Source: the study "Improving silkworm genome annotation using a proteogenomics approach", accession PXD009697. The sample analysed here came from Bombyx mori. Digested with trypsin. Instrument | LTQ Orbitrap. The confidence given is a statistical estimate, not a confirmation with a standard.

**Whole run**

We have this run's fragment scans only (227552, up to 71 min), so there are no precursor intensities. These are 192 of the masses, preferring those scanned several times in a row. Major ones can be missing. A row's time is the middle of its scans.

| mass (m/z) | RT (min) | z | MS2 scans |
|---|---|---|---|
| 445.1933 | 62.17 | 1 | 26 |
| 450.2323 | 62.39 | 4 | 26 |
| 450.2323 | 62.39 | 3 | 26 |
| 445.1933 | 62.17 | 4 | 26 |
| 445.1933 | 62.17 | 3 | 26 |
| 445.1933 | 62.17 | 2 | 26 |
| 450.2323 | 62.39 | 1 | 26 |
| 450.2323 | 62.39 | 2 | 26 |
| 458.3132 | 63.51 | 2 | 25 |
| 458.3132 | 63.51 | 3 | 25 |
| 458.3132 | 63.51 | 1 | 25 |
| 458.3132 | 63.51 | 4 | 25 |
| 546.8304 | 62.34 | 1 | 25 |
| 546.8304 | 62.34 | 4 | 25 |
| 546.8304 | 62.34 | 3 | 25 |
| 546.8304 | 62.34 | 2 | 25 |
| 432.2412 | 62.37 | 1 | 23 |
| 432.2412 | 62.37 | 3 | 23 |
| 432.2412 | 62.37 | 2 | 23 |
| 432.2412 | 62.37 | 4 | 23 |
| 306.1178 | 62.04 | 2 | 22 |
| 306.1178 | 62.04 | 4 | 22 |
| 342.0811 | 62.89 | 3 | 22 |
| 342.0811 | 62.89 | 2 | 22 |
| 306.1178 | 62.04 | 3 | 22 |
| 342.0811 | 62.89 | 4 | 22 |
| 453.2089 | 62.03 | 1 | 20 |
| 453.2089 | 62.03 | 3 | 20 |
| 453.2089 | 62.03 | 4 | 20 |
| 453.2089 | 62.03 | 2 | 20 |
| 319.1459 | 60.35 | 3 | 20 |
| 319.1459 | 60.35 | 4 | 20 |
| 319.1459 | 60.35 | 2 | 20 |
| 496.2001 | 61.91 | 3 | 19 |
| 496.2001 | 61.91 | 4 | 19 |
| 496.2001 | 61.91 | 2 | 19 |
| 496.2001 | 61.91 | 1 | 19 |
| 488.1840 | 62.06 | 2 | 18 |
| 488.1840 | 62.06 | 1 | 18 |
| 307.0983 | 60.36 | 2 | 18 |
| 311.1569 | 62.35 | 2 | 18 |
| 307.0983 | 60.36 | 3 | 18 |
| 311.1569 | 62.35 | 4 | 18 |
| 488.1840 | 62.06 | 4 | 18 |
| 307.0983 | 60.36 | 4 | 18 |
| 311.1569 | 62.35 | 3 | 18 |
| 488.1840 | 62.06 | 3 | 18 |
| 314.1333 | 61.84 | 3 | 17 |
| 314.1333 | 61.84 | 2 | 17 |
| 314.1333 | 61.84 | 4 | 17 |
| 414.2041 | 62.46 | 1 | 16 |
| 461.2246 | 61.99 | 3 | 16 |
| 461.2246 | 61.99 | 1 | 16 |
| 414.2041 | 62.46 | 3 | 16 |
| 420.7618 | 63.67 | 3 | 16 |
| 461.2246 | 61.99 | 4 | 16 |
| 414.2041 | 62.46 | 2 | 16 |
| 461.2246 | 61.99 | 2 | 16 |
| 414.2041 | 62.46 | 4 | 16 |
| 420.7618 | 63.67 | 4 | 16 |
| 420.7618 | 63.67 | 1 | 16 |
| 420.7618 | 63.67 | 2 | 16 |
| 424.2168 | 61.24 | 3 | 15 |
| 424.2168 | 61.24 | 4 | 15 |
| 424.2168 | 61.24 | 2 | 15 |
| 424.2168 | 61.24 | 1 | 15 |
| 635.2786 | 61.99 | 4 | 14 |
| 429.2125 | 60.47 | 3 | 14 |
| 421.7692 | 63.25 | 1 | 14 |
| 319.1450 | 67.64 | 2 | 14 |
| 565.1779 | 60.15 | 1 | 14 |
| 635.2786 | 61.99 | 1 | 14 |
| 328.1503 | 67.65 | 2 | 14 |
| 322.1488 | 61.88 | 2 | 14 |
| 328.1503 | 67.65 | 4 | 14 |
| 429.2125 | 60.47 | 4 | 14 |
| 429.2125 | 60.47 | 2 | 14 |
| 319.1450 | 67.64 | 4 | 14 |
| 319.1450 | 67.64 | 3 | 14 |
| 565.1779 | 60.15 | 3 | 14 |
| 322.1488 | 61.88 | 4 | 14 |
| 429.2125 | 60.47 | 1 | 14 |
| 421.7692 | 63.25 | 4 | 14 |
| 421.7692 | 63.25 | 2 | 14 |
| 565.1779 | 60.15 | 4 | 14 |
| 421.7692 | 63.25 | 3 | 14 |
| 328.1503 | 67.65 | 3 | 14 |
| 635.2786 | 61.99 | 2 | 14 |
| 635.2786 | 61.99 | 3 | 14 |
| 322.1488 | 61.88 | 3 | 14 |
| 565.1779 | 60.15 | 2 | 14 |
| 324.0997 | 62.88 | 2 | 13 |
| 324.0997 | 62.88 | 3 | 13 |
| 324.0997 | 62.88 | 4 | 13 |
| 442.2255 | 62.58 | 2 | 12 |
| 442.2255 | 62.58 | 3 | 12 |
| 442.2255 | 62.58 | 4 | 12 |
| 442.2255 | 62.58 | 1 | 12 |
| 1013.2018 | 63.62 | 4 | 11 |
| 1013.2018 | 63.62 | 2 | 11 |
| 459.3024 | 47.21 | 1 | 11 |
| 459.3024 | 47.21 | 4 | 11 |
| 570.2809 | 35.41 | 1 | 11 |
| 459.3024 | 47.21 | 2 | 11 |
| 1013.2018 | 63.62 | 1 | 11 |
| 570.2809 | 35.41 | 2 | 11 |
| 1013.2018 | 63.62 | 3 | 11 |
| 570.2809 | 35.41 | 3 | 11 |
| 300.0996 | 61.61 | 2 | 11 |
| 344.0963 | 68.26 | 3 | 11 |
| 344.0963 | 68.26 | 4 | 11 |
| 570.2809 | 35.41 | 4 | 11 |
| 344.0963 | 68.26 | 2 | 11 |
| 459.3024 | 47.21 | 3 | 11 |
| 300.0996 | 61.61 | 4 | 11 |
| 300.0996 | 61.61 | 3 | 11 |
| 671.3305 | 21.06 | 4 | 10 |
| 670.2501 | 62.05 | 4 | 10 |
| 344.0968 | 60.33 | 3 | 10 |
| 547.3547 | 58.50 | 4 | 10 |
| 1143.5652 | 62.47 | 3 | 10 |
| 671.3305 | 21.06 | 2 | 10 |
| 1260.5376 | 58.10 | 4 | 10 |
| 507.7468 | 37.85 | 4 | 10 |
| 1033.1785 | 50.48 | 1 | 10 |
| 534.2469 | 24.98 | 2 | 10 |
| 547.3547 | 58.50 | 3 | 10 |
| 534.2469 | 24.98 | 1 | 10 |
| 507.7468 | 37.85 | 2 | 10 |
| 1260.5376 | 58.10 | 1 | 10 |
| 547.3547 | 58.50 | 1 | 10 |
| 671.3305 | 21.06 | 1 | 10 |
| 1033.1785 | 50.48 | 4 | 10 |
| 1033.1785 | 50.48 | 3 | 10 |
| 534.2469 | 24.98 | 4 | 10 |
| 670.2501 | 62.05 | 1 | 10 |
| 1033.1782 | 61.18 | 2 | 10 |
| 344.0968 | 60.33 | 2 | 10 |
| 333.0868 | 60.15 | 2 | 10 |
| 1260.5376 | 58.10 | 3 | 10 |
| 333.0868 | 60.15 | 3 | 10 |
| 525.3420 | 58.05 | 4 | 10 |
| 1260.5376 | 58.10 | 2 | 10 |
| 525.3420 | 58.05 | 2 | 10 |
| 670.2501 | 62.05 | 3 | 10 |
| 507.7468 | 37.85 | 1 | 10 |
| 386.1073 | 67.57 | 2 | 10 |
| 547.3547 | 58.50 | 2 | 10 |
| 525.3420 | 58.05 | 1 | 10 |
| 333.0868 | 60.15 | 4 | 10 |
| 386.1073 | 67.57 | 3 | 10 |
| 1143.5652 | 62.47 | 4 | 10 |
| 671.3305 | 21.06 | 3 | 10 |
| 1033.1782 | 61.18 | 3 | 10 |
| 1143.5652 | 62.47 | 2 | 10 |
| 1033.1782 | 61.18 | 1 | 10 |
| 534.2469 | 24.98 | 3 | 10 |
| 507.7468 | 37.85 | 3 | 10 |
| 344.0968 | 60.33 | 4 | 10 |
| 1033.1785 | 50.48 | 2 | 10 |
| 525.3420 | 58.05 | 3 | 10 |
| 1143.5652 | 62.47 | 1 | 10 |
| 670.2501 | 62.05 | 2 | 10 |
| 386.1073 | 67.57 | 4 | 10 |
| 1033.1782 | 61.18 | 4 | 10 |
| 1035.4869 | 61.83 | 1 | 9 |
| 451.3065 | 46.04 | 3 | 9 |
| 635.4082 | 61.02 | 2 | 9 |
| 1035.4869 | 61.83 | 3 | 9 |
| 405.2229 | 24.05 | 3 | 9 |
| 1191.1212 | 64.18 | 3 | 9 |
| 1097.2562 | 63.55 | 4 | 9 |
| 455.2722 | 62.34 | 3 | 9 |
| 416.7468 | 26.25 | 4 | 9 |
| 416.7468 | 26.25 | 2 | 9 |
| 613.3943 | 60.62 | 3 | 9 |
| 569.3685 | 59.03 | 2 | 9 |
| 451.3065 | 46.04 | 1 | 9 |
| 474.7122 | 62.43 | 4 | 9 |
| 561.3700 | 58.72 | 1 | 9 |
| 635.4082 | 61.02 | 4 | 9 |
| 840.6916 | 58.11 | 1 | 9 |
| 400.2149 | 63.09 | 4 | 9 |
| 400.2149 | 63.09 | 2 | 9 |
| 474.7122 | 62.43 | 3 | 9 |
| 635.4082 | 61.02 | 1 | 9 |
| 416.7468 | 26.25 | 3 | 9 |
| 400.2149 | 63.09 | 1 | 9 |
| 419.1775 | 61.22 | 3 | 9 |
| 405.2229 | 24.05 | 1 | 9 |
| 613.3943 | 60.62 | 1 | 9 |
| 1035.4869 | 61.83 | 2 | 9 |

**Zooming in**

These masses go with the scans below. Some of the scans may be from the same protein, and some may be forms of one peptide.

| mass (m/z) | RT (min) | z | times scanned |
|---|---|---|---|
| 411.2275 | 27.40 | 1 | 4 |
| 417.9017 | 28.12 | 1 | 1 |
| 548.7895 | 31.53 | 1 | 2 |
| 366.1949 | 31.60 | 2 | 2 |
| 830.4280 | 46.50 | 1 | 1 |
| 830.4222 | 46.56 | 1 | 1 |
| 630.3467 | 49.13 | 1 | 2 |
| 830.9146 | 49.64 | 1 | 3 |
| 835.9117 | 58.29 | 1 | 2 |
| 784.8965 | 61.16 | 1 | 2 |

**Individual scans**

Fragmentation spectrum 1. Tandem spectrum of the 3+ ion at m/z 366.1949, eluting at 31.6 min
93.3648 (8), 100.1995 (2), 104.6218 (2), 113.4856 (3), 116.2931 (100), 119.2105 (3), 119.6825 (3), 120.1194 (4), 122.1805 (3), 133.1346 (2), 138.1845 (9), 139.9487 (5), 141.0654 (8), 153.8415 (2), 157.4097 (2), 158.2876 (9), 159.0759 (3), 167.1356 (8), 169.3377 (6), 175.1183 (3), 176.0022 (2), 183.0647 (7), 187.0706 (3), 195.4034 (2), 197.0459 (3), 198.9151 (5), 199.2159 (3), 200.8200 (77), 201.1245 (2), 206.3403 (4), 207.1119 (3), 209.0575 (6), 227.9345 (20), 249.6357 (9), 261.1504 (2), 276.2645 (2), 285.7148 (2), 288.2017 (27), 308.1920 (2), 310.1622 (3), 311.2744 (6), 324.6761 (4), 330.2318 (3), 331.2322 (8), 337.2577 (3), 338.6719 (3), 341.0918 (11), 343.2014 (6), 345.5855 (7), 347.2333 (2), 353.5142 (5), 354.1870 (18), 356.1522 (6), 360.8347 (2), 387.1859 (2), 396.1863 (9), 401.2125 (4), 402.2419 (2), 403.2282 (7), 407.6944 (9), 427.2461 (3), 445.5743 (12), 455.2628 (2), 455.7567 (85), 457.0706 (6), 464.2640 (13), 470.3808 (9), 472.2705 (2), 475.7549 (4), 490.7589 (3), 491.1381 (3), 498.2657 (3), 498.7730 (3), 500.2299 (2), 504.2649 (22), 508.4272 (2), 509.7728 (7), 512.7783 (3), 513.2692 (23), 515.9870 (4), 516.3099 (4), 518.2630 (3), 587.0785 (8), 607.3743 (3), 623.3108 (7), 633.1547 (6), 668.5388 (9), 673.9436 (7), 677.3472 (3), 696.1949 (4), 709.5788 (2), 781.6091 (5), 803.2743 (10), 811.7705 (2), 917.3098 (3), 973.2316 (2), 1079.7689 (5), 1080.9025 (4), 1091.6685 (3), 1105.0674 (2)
Fragment assignments: a2 at 159.0759, y1 at 175.1183, b2 at 187.0706, y2 at 288.2017, y5^2 at 308.1920, b7-H2O^2 at 338.6719, b8-H2O^2 at 396.1863, y3 at 403.2282, y7^2 at 427.2461, y8^2 at 455.7567, y9-H2O^2 at 504.2649, y9^2 at 513.2692, y4 at 516.3099
Rank 1: ADGTHVIN[Deamidated]LR
Conf.: near certain, 99%
From: Small ribosomal subunit protein uS2 (Q5UAP4)

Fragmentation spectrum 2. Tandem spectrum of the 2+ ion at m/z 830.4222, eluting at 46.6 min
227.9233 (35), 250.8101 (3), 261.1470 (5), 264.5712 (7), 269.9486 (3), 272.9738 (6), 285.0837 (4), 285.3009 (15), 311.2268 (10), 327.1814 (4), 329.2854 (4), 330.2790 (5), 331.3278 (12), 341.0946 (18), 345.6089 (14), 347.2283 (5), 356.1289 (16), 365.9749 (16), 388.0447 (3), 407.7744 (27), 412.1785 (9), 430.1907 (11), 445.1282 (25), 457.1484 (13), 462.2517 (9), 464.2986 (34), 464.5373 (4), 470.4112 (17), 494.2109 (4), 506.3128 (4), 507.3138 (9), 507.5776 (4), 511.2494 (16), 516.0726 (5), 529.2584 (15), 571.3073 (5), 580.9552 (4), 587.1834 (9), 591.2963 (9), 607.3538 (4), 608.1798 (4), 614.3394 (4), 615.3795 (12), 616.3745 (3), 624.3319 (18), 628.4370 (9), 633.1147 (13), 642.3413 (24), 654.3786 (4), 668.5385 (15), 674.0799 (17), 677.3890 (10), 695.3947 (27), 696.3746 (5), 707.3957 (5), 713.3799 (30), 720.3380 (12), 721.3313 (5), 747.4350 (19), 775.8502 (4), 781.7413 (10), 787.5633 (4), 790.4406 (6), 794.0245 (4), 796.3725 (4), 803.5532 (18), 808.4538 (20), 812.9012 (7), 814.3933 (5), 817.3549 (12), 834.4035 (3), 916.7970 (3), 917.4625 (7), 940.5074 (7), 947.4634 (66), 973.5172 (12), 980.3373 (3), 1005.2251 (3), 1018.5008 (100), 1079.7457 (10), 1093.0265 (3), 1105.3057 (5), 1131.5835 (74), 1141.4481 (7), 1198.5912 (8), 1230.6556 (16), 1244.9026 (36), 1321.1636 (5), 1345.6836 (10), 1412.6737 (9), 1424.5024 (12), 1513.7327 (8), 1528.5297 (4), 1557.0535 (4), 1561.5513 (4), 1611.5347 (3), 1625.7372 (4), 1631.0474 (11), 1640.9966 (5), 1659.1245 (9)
Fragment assignments: y3 at 347.2283, b5-H2O at 412.1785, b5 at 430.1907, y4 at 462.2517, b6-H2O at 511.2494, b6 at 529.2584, y5 at 591.2963, b7-H2O at 624.3319, b7 at 642.3413, b8 at 713.3799, y6 at 720.3380, b9-H2O at 808.4538, y7-NH3 at 817.3549, b10 at 940.5074, y8 at 947.4634, y9 at 1018.5008, y10 at 1131.5835, b12 at 1198.5912, y11 at 1230.6556, y12 at 1345.6836, b14 at 1412.6737, b15 at 1513.7327
Rank 1: SGGLDVLALNEEDVTK
Conf.: near certain, 99%
From: Small ribosomal subunit protein uS2 (Q5UAP4)

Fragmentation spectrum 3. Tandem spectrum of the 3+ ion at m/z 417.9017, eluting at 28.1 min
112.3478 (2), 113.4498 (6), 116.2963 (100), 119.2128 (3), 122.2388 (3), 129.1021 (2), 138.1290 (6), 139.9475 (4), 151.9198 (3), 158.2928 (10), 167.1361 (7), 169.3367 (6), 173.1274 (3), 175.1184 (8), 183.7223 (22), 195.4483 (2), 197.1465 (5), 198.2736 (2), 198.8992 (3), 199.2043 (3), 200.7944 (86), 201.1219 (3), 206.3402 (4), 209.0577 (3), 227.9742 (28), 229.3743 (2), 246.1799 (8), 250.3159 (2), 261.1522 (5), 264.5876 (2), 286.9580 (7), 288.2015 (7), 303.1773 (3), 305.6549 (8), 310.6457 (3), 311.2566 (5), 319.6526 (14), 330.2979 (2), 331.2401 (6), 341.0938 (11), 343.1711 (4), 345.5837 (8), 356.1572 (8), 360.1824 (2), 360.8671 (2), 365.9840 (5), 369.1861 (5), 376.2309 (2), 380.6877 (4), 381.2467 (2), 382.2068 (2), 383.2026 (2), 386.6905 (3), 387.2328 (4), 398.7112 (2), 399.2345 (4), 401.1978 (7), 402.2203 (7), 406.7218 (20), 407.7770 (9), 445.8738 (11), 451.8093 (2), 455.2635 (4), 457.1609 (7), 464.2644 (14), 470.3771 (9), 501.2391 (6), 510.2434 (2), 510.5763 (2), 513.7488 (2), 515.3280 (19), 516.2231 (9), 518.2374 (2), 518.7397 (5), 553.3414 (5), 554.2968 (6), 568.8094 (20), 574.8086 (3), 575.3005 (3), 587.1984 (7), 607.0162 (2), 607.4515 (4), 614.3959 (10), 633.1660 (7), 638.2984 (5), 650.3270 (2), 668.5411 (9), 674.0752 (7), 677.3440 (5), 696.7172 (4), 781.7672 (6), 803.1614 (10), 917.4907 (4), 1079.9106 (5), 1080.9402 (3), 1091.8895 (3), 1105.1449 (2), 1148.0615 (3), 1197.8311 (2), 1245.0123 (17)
Fragment assignments: y1 at 175.1184, y2 at 288.2015, b6-H2O^2 at 310.6457, b6^2 at 319.6526, b3 at 343.1711, b7-H2O^2 at 360.1824, b7^2 at 369.1861, y6^2 at 376.2309, y8^2 at 455.2635, b5 at 501.2391, y4 at 515.3280, y5 at 614.3959, b6 at 638.2984
Rank 1: RADGTHVINLR
Conf.: very likely, 90%
From: Small ribosomal subunit protein uS2 (Q5UAP4)

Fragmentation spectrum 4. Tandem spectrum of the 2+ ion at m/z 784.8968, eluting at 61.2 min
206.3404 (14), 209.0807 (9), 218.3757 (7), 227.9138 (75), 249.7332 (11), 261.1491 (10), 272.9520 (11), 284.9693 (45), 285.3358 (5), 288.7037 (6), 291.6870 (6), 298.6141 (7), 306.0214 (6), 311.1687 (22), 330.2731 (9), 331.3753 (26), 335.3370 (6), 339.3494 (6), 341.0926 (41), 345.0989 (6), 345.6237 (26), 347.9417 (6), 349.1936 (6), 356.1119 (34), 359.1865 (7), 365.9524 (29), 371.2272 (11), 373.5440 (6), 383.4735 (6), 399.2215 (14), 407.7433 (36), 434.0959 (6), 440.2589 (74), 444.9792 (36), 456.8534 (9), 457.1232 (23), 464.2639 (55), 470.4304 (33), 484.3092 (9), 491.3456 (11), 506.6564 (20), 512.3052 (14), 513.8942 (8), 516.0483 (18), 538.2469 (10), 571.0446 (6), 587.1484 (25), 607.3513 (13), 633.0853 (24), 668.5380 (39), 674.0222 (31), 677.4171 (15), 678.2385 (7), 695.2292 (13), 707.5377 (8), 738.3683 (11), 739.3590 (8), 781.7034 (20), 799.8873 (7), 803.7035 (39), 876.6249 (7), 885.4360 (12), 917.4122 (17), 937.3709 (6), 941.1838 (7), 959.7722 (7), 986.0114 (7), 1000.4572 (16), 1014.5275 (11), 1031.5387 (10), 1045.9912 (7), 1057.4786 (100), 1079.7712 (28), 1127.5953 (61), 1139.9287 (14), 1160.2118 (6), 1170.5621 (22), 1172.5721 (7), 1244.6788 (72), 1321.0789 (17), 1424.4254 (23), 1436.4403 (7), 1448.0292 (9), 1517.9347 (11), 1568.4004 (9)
Fragment assignments: a4 at 371.2272, b4 at 399.2215, a5 at 484.3092, b5 at 512.3052, y4 at 538.2469, y6 at 738.3683, y7 at 885.4360, y8 at 1000.4572, b10 at 1031.5387, y9 at 1057.4786, y10 at 1170.5621
Rank 1: IGDLLGDFSLFEDK
Conf.: very likely, 90%
From: Adenylosuccinate synthetase (A0A8R2R9Y5)

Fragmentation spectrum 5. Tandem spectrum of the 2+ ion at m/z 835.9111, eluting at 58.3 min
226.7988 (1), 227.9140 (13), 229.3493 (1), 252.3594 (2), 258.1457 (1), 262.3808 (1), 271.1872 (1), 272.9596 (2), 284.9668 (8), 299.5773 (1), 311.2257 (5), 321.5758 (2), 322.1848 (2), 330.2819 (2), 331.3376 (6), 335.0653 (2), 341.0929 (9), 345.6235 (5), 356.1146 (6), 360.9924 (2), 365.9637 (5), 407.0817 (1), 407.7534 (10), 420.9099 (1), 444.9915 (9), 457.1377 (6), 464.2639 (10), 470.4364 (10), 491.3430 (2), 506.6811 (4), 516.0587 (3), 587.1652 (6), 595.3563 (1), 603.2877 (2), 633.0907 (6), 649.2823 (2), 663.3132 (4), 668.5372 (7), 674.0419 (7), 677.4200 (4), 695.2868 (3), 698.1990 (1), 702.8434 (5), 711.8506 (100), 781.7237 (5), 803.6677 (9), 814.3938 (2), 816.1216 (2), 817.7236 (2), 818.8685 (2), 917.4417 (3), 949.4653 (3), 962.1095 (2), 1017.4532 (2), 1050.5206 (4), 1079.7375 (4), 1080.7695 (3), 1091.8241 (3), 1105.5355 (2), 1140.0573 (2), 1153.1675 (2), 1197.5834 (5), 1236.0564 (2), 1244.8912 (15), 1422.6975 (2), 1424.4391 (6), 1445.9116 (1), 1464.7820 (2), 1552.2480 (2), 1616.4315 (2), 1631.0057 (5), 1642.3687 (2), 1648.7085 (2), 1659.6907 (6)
Fragment assignments: y2 at 322.1848, y4 at 464.2639, b6-H2O at 603.2877, y12^2 at 663.3132, y13-H2O^2 at 702.8434, y13^2 at 711.8506, y8 at 949.4653, y9 at 1050.5206, y10 at 1197.5834, y13 at 1422.6975
Rank 1: FTPGAFTNQ[Deamidated]IQ[Deamidated]AAFR
Conf.: long shot, 35%
Runners-up: FTPGAFTN[Deamidated]QIQ[Deamidated]AAFR - long shot, 20%; FTPGAFTN[Deamidated]Q[Deamidated]IQAAFR - long shot, 20%; something else - long shot, 25%
These differ only in where the modification sits.
From: Small ribosomal subunit protein uS2 (Q5UAP4), if the peptide is right

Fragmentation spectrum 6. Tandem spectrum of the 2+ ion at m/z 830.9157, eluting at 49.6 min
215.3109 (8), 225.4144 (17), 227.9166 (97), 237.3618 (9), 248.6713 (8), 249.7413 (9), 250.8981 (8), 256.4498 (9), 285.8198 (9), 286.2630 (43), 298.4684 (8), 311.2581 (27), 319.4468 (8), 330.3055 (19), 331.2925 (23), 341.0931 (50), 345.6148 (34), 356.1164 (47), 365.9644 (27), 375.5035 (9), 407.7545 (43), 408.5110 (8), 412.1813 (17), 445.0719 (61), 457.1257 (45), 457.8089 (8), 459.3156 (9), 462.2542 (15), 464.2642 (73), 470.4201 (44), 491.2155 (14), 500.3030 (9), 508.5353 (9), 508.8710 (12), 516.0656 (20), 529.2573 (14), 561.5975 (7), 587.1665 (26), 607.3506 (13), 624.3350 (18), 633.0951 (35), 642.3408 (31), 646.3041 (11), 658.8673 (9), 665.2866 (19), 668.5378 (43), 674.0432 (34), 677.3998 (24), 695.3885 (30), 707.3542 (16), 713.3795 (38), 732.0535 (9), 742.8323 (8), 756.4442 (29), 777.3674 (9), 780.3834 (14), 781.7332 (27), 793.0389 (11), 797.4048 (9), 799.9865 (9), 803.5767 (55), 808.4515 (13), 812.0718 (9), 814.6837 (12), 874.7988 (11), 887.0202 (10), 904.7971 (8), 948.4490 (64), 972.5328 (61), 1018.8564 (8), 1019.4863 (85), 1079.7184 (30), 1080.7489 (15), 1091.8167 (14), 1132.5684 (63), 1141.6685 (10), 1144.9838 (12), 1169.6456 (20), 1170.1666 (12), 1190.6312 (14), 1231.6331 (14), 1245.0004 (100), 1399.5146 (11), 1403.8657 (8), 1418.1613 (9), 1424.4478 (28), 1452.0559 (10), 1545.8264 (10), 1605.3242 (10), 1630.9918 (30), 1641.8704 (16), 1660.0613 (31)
Relative to scan 2, the neutral mass is about 0.99 Da heavier. The peaks in common include scan 2's b6, b7, b8 and y4. Moved by the same mass: that scan's y8 to 948.4490, y9 to 1019.4863, y10 to 1132.5684, y11 to 1231.6331.
Fragment assignments: b5-H2O at 412.1813, y4 at 462.2542, b6 at 529.2573, b7-H2O at 624.3350, b7 at 642.3408, b8 at 713.3795, b9-H2O at 808.4515, y8 at 948.4490, y9 at 1019.4863, y10 at 1132.5684, y11 at 1231.6331
Rank 1: SGGLDVLALN[Deamidated]EEDVTK
Conf.: likely, 75%
Runners-up: something else - long shot, 25%
From: Small ribosomal subunit protein uS2 (Q5UAP4), if the peptide is right

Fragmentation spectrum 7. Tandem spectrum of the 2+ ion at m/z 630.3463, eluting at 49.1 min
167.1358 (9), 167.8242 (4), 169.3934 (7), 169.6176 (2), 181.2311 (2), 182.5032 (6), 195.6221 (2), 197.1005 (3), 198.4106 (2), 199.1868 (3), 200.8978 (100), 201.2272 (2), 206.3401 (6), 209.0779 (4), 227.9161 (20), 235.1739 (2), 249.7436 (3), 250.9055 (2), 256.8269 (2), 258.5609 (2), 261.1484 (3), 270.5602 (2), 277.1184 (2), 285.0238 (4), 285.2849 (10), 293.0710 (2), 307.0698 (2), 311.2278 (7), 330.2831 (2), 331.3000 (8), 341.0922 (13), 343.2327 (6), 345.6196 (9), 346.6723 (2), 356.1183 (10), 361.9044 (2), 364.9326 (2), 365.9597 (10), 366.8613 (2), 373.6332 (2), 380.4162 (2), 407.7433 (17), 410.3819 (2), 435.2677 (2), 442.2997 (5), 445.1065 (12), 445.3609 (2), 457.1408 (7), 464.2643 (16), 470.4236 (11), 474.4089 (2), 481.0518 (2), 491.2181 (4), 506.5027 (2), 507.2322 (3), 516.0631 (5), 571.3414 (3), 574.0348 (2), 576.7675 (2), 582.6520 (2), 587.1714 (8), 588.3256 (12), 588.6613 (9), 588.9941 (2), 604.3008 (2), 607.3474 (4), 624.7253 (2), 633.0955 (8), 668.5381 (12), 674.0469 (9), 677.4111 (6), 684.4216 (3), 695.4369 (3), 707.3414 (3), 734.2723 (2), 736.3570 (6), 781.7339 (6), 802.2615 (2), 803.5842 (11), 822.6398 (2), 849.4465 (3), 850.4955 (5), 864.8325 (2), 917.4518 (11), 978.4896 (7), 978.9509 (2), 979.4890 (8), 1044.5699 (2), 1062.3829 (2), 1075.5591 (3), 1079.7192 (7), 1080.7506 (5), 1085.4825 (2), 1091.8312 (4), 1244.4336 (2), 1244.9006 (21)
Fragment assignments: y3 at 343.2327, y4 at 442.2997, y5 at 571.3414, y6 at 684.4216, b8 at 917.4518, y9 at 1075.5591
Rank 1: AIEDFLQ[Deamidated]VPVK
Conf.: toss-up, 45%
Runners-up: something else - toss-up, 55%
From: Adenylosuccinate synthetase (A0A8R2R9Y5), if the peptide is right

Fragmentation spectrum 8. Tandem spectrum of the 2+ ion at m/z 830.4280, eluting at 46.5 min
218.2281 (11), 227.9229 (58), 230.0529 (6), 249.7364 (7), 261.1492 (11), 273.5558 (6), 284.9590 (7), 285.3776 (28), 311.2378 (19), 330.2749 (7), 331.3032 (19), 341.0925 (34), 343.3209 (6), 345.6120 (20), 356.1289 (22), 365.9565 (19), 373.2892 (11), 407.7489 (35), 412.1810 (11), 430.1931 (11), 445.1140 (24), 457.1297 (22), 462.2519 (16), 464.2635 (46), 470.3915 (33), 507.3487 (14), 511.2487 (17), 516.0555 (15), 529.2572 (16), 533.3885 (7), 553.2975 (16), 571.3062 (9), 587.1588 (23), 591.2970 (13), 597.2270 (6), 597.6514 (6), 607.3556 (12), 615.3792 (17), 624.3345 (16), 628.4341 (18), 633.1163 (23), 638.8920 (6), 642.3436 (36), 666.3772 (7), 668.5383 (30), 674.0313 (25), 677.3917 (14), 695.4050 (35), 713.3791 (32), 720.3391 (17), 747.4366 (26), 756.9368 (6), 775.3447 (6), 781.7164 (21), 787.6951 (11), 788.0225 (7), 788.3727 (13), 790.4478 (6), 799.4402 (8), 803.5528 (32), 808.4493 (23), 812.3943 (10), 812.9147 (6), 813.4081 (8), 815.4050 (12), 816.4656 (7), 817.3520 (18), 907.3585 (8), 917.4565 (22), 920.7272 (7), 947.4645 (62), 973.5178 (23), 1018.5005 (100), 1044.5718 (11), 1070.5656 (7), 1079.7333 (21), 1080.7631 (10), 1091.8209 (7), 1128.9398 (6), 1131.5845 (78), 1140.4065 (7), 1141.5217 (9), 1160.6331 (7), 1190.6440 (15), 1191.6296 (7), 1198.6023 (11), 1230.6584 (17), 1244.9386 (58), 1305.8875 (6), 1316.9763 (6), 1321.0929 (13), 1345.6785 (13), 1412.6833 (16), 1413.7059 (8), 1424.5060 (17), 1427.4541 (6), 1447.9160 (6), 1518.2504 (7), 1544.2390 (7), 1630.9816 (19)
Same precursor as scan 2 and at about the same time. The peaks in common include that scan's y4, y5, y6, y8, y9, y10, y11 and y12.
Fragment assignments: b5-H2O at 412.1810, b5 at 430.1931, y4 at 462.2519, b6-H2O at 511.2487, b6 at 529.2572, y5 at 591.2970, b7-H2O at 624.3345, b7 at 642.3436, b8 at 713.3791, y6 at 720.3391, b9-H2O at 808.4493, y7-NH3 at 817.3520, y8 at 947.4645, y9 at 1018.5005, y10 at 1131.5845, y11 at 1230.6584, y12 at 1345.6785, b14 at 1412.6833
Rank 1: SGGLDVLALNEEDVTK
Conf.: near certain, 99%
From: Small ribosomal subunit protein uS2 (Q5UAP4)

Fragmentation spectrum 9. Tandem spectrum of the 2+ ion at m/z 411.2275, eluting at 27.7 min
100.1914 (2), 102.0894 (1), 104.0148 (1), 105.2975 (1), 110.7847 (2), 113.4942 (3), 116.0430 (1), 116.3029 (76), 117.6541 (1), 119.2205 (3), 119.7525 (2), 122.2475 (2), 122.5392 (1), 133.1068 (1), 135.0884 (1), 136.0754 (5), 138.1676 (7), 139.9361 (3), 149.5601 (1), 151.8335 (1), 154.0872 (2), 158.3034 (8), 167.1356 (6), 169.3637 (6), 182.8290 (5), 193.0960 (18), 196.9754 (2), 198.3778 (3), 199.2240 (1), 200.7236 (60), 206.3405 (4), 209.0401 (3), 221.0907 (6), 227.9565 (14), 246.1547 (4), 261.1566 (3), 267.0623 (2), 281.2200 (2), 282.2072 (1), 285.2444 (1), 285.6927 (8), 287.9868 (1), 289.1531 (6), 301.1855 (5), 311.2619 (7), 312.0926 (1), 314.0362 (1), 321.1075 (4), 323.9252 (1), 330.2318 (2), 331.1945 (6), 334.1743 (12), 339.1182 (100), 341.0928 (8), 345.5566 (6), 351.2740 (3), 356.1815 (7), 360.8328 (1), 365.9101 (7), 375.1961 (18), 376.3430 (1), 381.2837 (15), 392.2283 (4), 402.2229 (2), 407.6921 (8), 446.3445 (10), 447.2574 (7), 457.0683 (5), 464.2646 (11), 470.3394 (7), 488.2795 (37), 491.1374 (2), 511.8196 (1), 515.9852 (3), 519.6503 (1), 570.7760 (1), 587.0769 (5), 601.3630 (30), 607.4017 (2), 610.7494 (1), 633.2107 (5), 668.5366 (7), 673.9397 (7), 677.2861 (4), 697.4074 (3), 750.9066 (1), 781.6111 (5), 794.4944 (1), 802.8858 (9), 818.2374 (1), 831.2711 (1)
Fragment assignments: imm Y at 136.0754, a2 at 193.0960, b2 at 221.0907, y2 at 246.1547, y5^2 at 301.1855, b3 at 334.1743, y3 at 375.1961, parent-H2O^2 at 402.2229, b4 at 447.2574, y4 at 488.2795, y5 at 601.3630
Rank 1: GYLLQ[Deamidated]AR
Conf.: toss-up, 45%
Runners-up: GYILQ[Deamidated]AR - toss-up, 45%
The I/L forms fit the peaks equally well.
From: Putative defense protein (Q008X1)

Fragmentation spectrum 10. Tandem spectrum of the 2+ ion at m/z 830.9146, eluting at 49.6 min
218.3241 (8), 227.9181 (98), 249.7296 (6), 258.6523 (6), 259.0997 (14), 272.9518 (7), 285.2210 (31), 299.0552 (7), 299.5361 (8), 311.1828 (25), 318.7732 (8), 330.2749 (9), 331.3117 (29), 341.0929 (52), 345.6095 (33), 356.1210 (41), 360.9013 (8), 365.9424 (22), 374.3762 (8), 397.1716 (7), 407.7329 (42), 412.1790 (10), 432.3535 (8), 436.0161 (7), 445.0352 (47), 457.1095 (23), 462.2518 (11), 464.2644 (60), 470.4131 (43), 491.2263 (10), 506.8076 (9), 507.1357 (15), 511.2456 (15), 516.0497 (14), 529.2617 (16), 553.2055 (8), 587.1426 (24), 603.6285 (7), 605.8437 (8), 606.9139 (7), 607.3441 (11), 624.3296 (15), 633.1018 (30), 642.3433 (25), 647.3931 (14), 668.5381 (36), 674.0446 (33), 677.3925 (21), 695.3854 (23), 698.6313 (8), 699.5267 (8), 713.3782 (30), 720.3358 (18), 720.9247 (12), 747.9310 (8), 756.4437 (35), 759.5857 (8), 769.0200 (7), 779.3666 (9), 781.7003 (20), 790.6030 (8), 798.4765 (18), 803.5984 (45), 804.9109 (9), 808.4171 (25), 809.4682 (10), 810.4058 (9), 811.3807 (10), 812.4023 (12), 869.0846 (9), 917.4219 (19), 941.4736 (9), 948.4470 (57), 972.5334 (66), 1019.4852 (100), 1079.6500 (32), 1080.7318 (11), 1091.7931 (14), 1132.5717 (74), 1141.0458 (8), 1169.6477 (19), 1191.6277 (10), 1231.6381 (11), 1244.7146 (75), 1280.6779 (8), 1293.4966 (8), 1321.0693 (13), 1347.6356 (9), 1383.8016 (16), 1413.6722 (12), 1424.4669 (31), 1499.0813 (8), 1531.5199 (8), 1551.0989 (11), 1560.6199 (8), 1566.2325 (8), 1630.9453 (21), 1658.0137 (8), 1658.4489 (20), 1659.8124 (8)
Relative to scan 8, this peptide measures about 0.97 Da heavier. Shared peaks include scan 8's b6, b7, b8, y4 and y6. Shifted by that mass: that scan's b14 to 1413.6722, y8 to 948.4470, y9 to 1019.4852, y10 to 1132.5717, y11 to 1231.6381.
Fragment assignments: b5-H2O at 412.1790, y4 at 462.2518, b6-H2O at 511.2456, b6 at 529.2617, b7-H2O at 624.3296, b7 at 642.3433, b8 at 713.3782, y6 at 720.3358, y8 at 948.4470, y9 at 1019.4852, y10 at 1132.5717, y11 at 1231.6381, b14 at 1413.6722
Rank 1: SGGLDVLALN[Deamidated]EEDVTK
Conf.: very likely, 90%
From: Small ribosomal subunit protein uS2 (Q5UAP4)

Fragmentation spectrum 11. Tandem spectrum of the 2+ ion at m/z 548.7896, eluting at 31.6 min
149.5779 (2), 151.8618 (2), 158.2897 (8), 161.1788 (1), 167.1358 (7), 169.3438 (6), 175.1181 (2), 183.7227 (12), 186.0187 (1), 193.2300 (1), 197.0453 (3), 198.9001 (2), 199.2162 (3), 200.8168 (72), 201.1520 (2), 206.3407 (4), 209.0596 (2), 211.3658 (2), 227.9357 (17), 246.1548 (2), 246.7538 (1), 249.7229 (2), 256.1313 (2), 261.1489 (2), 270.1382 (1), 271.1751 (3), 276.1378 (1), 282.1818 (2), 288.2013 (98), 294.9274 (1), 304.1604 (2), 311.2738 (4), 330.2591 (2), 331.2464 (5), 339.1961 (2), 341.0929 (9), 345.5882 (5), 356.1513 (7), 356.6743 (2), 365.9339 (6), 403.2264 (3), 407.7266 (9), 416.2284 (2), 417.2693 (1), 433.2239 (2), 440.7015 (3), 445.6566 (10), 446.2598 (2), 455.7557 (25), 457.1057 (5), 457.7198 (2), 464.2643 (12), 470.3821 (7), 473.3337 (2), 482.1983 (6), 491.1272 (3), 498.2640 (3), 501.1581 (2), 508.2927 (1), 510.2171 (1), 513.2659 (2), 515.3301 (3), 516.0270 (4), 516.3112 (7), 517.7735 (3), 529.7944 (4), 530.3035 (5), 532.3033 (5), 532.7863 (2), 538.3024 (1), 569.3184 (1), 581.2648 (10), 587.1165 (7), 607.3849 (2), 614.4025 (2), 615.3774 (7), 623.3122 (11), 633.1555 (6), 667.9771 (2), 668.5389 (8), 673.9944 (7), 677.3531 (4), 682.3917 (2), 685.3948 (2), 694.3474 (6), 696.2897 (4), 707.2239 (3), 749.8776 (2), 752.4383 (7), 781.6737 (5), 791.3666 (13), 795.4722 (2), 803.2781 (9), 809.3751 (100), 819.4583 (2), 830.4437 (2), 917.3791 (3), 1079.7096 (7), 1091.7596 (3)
The same neutral mass as scan 1, at another charge and at about the same time. Recurring here: that scan's y1, y2, y3, y4, y8^2 and y9^2.
Fragment assignments: y1 at 175.1181, y2-NH3 at 271.1751, y2 at 288.2013, y3 at 403.2264, y8^2 at 455.7557, b5 at 482.1983, y9^2 at 513.2659, y4 at 516.3112, b6 at 581.2648, y5 at 615.3774, b7 at 694.3474, y6 at 752.4383, b8-H2O at 791.3666, b8 at 809.3751
Rank 1: ADGTHVIN[Deamidated]LR
Conf.: near certain, 99%
From: Small ribosomal subunit protein uS2 (Q5UAP4)

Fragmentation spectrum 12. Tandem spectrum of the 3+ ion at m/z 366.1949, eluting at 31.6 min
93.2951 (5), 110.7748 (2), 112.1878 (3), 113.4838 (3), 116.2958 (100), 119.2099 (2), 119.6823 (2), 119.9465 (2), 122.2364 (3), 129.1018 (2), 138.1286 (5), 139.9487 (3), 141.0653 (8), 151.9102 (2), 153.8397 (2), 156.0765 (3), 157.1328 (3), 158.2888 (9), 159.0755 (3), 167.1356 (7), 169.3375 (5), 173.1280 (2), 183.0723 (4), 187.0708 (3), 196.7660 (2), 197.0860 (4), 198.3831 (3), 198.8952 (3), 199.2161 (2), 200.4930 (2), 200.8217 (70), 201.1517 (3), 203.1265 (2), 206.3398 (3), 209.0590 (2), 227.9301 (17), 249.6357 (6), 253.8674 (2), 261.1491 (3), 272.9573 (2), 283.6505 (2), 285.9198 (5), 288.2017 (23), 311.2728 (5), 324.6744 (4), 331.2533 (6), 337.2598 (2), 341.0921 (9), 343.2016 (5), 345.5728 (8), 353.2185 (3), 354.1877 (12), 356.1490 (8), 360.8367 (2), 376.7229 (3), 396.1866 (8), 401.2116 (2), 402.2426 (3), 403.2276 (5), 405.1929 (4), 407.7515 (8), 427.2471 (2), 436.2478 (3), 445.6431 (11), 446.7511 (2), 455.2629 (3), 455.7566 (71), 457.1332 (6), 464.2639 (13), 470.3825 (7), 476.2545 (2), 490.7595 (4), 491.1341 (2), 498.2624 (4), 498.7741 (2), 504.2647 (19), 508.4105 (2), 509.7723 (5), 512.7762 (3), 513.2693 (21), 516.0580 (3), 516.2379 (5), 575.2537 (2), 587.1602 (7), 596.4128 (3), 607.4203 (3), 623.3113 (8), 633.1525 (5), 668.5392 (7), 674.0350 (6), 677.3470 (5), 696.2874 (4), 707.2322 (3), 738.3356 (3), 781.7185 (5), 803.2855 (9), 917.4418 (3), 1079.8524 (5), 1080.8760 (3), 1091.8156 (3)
Same precursor as scan 1 and at about the same time. Recurring here: scan 1's b2, y2, y3, y7^2, y8^2 and y9^2.
Fragment assignments: a2 at 159.0755, b2 at 187.0708, y2 at 288.2017, y6^2 at 376.7229, b8-H2O^2 at 396.1866, y3 at 403.2276, b8^2 at 405.1929, y7^2 at 427.2471, y8-H2O^2 at 446.7511, y8^2 at 455.7566, y9-H2O^2 at 504.2647, y9^2 at 513.2693
Rank 1: ADGTHVIN[Deamidated]LR
Conf.: near certain, 98%
From: Small ribosomal subunit protein uS2 (Q5UAP4)

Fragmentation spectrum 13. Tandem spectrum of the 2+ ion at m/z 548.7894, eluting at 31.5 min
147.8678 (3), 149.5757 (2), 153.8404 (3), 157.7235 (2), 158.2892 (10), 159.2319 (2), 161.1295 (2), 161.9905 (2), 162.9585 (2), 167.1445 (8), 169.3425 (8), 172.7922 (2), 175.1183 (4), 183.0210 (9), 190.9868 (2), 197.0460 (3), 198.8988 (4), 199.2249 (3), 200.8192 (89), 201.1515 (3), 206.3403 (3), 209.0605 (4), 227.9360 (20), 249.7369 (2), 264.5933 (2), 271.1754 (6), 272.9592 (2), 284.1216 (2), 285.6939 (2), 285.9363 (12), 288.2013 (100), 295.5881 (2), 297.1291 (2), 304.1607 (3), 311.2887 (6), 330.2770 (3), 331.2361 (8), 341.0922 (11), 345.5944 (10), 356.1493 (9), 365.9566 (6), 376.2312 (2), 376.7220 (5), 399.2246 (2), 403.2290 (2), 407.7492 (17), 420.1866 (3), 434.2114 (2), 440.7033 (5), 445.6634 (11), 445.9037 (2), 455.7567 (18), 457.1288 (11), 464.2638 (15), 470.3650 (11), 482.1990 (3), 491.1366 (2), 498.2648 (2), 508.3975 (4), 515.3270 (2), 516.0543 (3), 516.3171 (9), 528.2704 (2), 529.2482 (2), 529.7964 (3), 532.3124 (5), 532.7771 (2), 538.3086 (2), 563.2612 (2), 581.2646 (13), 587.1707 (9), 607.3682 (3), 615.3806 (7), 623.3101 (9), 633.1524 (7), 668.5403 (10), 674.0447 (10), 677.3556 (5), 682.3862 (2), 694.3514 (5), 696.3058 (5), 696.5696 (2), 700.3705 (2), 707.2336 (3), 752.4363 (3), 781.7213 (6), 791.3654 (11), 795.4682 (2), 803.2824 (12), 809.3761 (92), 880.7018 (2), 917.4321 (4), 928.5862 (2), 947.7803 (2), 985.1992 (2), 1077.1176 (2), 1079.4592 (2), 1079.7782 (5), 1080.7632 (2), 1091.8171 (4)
The same precursor as scan 11 and at about the same time. Shared peaks include that scan's b8, y1, y2, y3, y4, y5, y6 and y8^2.
Fragment assignments: y1 at 175.1183, y2-NH3 at 271.1754, y2 at 288.2013, y6^2 at 376.7220, y3 at 403.2290, y8^2 at 455.7567, b5 at 482.1990, y4 at 516.3171, b6-H2O at 563.2612, b6 at 581.2646, y5 at 615.3806, b7 at 694.3514, y6 at 752.4363, b8-H2O at 791.3654, b8 at 809.3761
Rank 1: ADGTHVIN[Deamidated]LR
Conf.: near certain, 99%
From: Small ribosomal subunit protein uS2 (Q5UAP4)

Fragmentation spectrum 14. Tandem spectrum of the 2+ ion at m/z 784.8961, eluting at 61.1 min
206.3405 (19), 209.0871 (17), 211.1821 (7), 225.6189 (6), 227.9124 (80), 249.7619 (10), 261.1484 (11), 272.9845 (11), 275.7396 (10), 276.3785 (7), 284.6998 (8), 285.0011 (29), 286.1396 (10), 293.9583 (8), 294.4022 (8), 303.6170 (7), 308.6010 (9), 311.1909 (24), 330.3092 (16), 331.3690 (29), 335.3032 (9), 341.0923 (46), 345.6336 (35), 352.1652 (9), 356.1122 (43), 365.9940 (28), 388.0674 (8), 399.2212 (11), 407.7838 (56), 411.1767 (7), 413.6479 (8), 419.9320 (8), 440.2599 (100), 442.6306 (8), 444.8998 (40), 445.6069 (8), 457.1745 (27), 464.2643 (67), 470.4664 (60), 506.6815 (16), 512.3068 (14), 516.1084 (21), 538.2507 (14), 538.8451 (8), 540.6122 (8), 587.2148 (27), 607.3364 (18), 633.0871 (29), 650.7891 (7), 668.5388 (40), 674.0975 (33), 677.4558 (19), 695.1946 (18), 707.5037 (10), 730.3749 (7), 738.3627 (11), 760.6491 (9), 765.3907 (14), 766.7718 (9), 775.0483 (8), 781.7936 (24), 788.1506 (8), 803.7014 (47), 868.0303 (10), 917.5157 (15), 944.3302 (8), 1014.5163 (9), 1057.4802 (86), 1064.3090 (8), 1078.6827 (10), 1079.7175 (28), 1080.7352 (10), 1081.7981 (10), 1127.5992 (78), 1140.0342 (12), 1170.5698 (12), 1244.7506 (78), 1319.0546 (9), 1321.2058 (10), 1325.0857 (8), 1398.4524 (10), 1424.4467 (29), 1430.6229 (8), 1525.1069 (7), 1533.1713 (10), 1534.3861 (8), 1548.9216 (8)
The same precursor as scan 4 and at about the same time. Recurring here: scan 4's b4, b5, y4, y6, y9 and y10.
Fragment assignments: b3 at 286.1396, b4 at 399.2212, b5 at 512.3068, y4 at 538.2507, y6 at 738.3627, y9 at 1057.4802, y10 at 1170.5698
Rank 1: IGDLLGDFSLFEDK
Conf.: very likely, 90%
From: Adenylosuccinate synthetase (A0A8R2R9Y5)

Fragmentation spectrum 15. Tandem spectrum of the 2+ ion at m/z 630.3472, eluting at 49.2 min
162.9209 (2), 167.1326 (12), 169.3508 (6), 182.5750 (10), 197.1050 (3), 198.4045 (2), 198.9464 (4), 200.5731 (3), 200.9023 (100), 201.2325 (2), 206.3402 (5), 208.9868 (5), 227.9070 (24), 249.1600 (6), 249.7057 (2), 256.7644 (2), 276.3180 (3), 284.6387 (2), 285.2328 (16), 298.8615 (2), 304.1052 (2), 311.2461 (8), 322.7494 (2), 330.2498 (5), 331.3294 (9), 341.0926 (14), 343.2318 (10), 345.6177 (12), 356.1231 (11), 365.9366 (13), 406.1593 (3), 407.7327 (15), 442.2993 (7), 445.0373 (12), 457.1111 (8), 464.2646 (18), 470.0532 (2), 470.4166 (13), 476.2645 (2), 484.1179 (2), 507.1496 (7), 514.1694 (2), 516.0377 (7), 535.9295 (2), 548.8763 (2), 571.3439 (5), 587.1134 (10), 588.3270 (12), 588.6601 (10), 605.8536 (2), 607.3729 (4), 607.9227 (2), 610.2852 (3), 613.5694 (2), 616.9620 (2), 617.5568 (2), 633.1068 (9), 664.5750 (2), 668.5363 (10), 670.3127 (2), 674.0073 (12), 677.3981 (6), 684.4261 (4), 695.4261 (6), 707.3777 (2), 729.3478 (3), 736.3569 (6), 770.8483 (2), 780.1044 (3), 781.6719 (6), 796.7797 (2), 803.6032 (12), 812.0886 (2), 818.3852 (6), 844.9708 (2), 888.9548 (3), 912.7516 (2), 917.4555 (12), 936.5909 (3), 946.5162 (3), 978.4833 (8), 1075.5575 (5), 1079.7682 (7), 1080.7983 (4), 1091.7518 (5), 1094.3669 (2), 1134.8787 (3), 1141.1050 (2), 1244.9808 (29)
Fragment assignments: y3 at 343.2318, y7-NH3^2 at 407.7327, y4 at 442.2993, y5 at 571.3439, y6 at 684.4261, b7 at 818.3852, b8 at 917.4555, y8 at 946.5162, y9 at 1075.5575
Rank 1: AIEDFLQ[Deamidated]VPVK
Conf.: likely, 75%
Runners-up: something else - long shot, 25%
From: Adenylosuccinate synthetase (A0A8R2R9Y5), if the peptide is right

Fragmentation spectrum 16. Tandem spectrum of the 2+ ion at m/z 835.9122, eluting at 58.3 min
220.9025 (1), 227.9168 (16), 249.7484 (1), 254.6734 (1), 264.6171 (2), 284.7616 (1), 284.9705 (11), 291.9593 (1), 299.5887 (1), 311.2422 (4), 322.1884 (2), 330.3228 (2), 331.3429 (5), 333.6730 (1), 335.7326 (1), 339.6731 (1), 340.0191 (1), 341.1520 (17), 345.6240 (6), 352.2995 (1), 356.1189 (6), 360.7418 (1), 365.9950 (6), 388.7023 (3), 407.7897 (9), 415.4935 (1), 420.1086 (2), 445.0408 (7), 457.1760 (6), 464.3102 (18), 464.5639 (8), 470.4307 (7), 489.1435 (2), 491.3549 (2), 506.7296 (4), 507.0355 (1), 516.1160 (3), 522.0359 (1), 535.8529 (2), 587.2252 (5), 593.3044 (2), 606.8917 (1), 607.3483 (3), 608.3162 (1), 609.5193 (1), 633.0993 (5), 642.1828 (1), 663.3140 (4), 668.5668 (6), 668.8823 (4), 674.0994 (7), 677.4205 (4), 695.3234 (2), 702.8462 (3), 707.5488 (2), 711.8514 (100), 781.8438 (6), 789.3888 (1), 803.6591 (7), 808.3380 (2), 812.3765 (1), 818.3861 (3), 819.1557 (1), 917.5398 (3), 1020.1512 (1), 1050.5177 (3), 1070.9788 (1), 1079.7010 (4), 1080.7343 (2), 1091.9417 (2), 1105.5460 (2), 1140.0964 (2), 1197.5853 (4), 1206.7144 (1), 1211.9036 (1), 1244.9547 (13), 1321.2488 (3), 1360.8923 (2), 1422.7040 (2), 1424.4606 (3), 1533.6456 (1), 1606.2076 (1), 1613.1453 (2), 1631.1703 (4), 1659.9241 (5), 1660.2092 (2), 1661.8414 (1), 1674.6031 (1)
Fragment assignments: none
Rank 1: unidentified

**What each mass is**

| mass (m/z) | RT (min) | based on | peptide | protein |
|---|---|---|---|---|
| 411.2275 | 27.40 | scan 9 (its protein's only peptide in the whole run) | GYLLQ[Deamidated]AR (I or L uncertain) | Putative defense protein (Q008X1) (rests on one peptide) |
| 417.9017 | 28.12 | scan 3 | RADGTHVINLR | Small ribosomal subunit protein uS2 (Q5UAP4) |
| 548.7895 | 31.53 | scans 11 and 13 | ADGTHVIN[Deamidated]LR | Small ribosomal subunit protein uS2 (Q5UAP4) |
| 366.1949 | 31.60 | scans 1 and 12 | ADGTHVIN[Deamidated]LR | Small ribosomal subunit protein uS2 (Q5UAP4) |
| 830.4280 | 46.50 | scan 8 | SGGLDVLALNEEDVTK | Small ribosomal subunit protein uS2 (Q5UAP4) |
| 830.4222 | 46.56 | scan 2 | SGGLDVLALNEEDVTK | Small ribosomal subunit protein uS2 (Q5UAP4) |
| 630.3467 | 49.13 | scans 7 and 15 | AIEDFLQ[Deamidated]VPVK (uncertain) | Adenylosuccinate synthetase (A0A8R2R9Y5), if the peptide is right |
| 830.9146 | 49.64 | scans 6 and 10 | SGGLDVLALN[Deamidated]EEDVTK | Small ribosomal subunit protein uS2 (Q5UAP4) |
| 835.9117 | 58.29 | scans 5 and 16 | FTPGAFTNQ[Deamidated]IQ[Deamidated]AAFR (only a guess) | Small ribosomal subunit protein uS2 (Q5UAP4), if the peptide is right |
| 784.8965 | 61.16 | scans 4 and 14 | IGDLLGDFSLFEDK | Adenylosuccinate synthetase (A0A8R2R9Y5) |

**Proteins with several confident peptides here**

- Scans 1, 2, 3, 8, 10, 11, 12 and 13: 3 peptides of Small ribosomal subunit protein uS2 (Q5UAP4). These scans cover residues 2-17 and 42-52 of its 306 residues. Scans 5 and 6 may belong here too.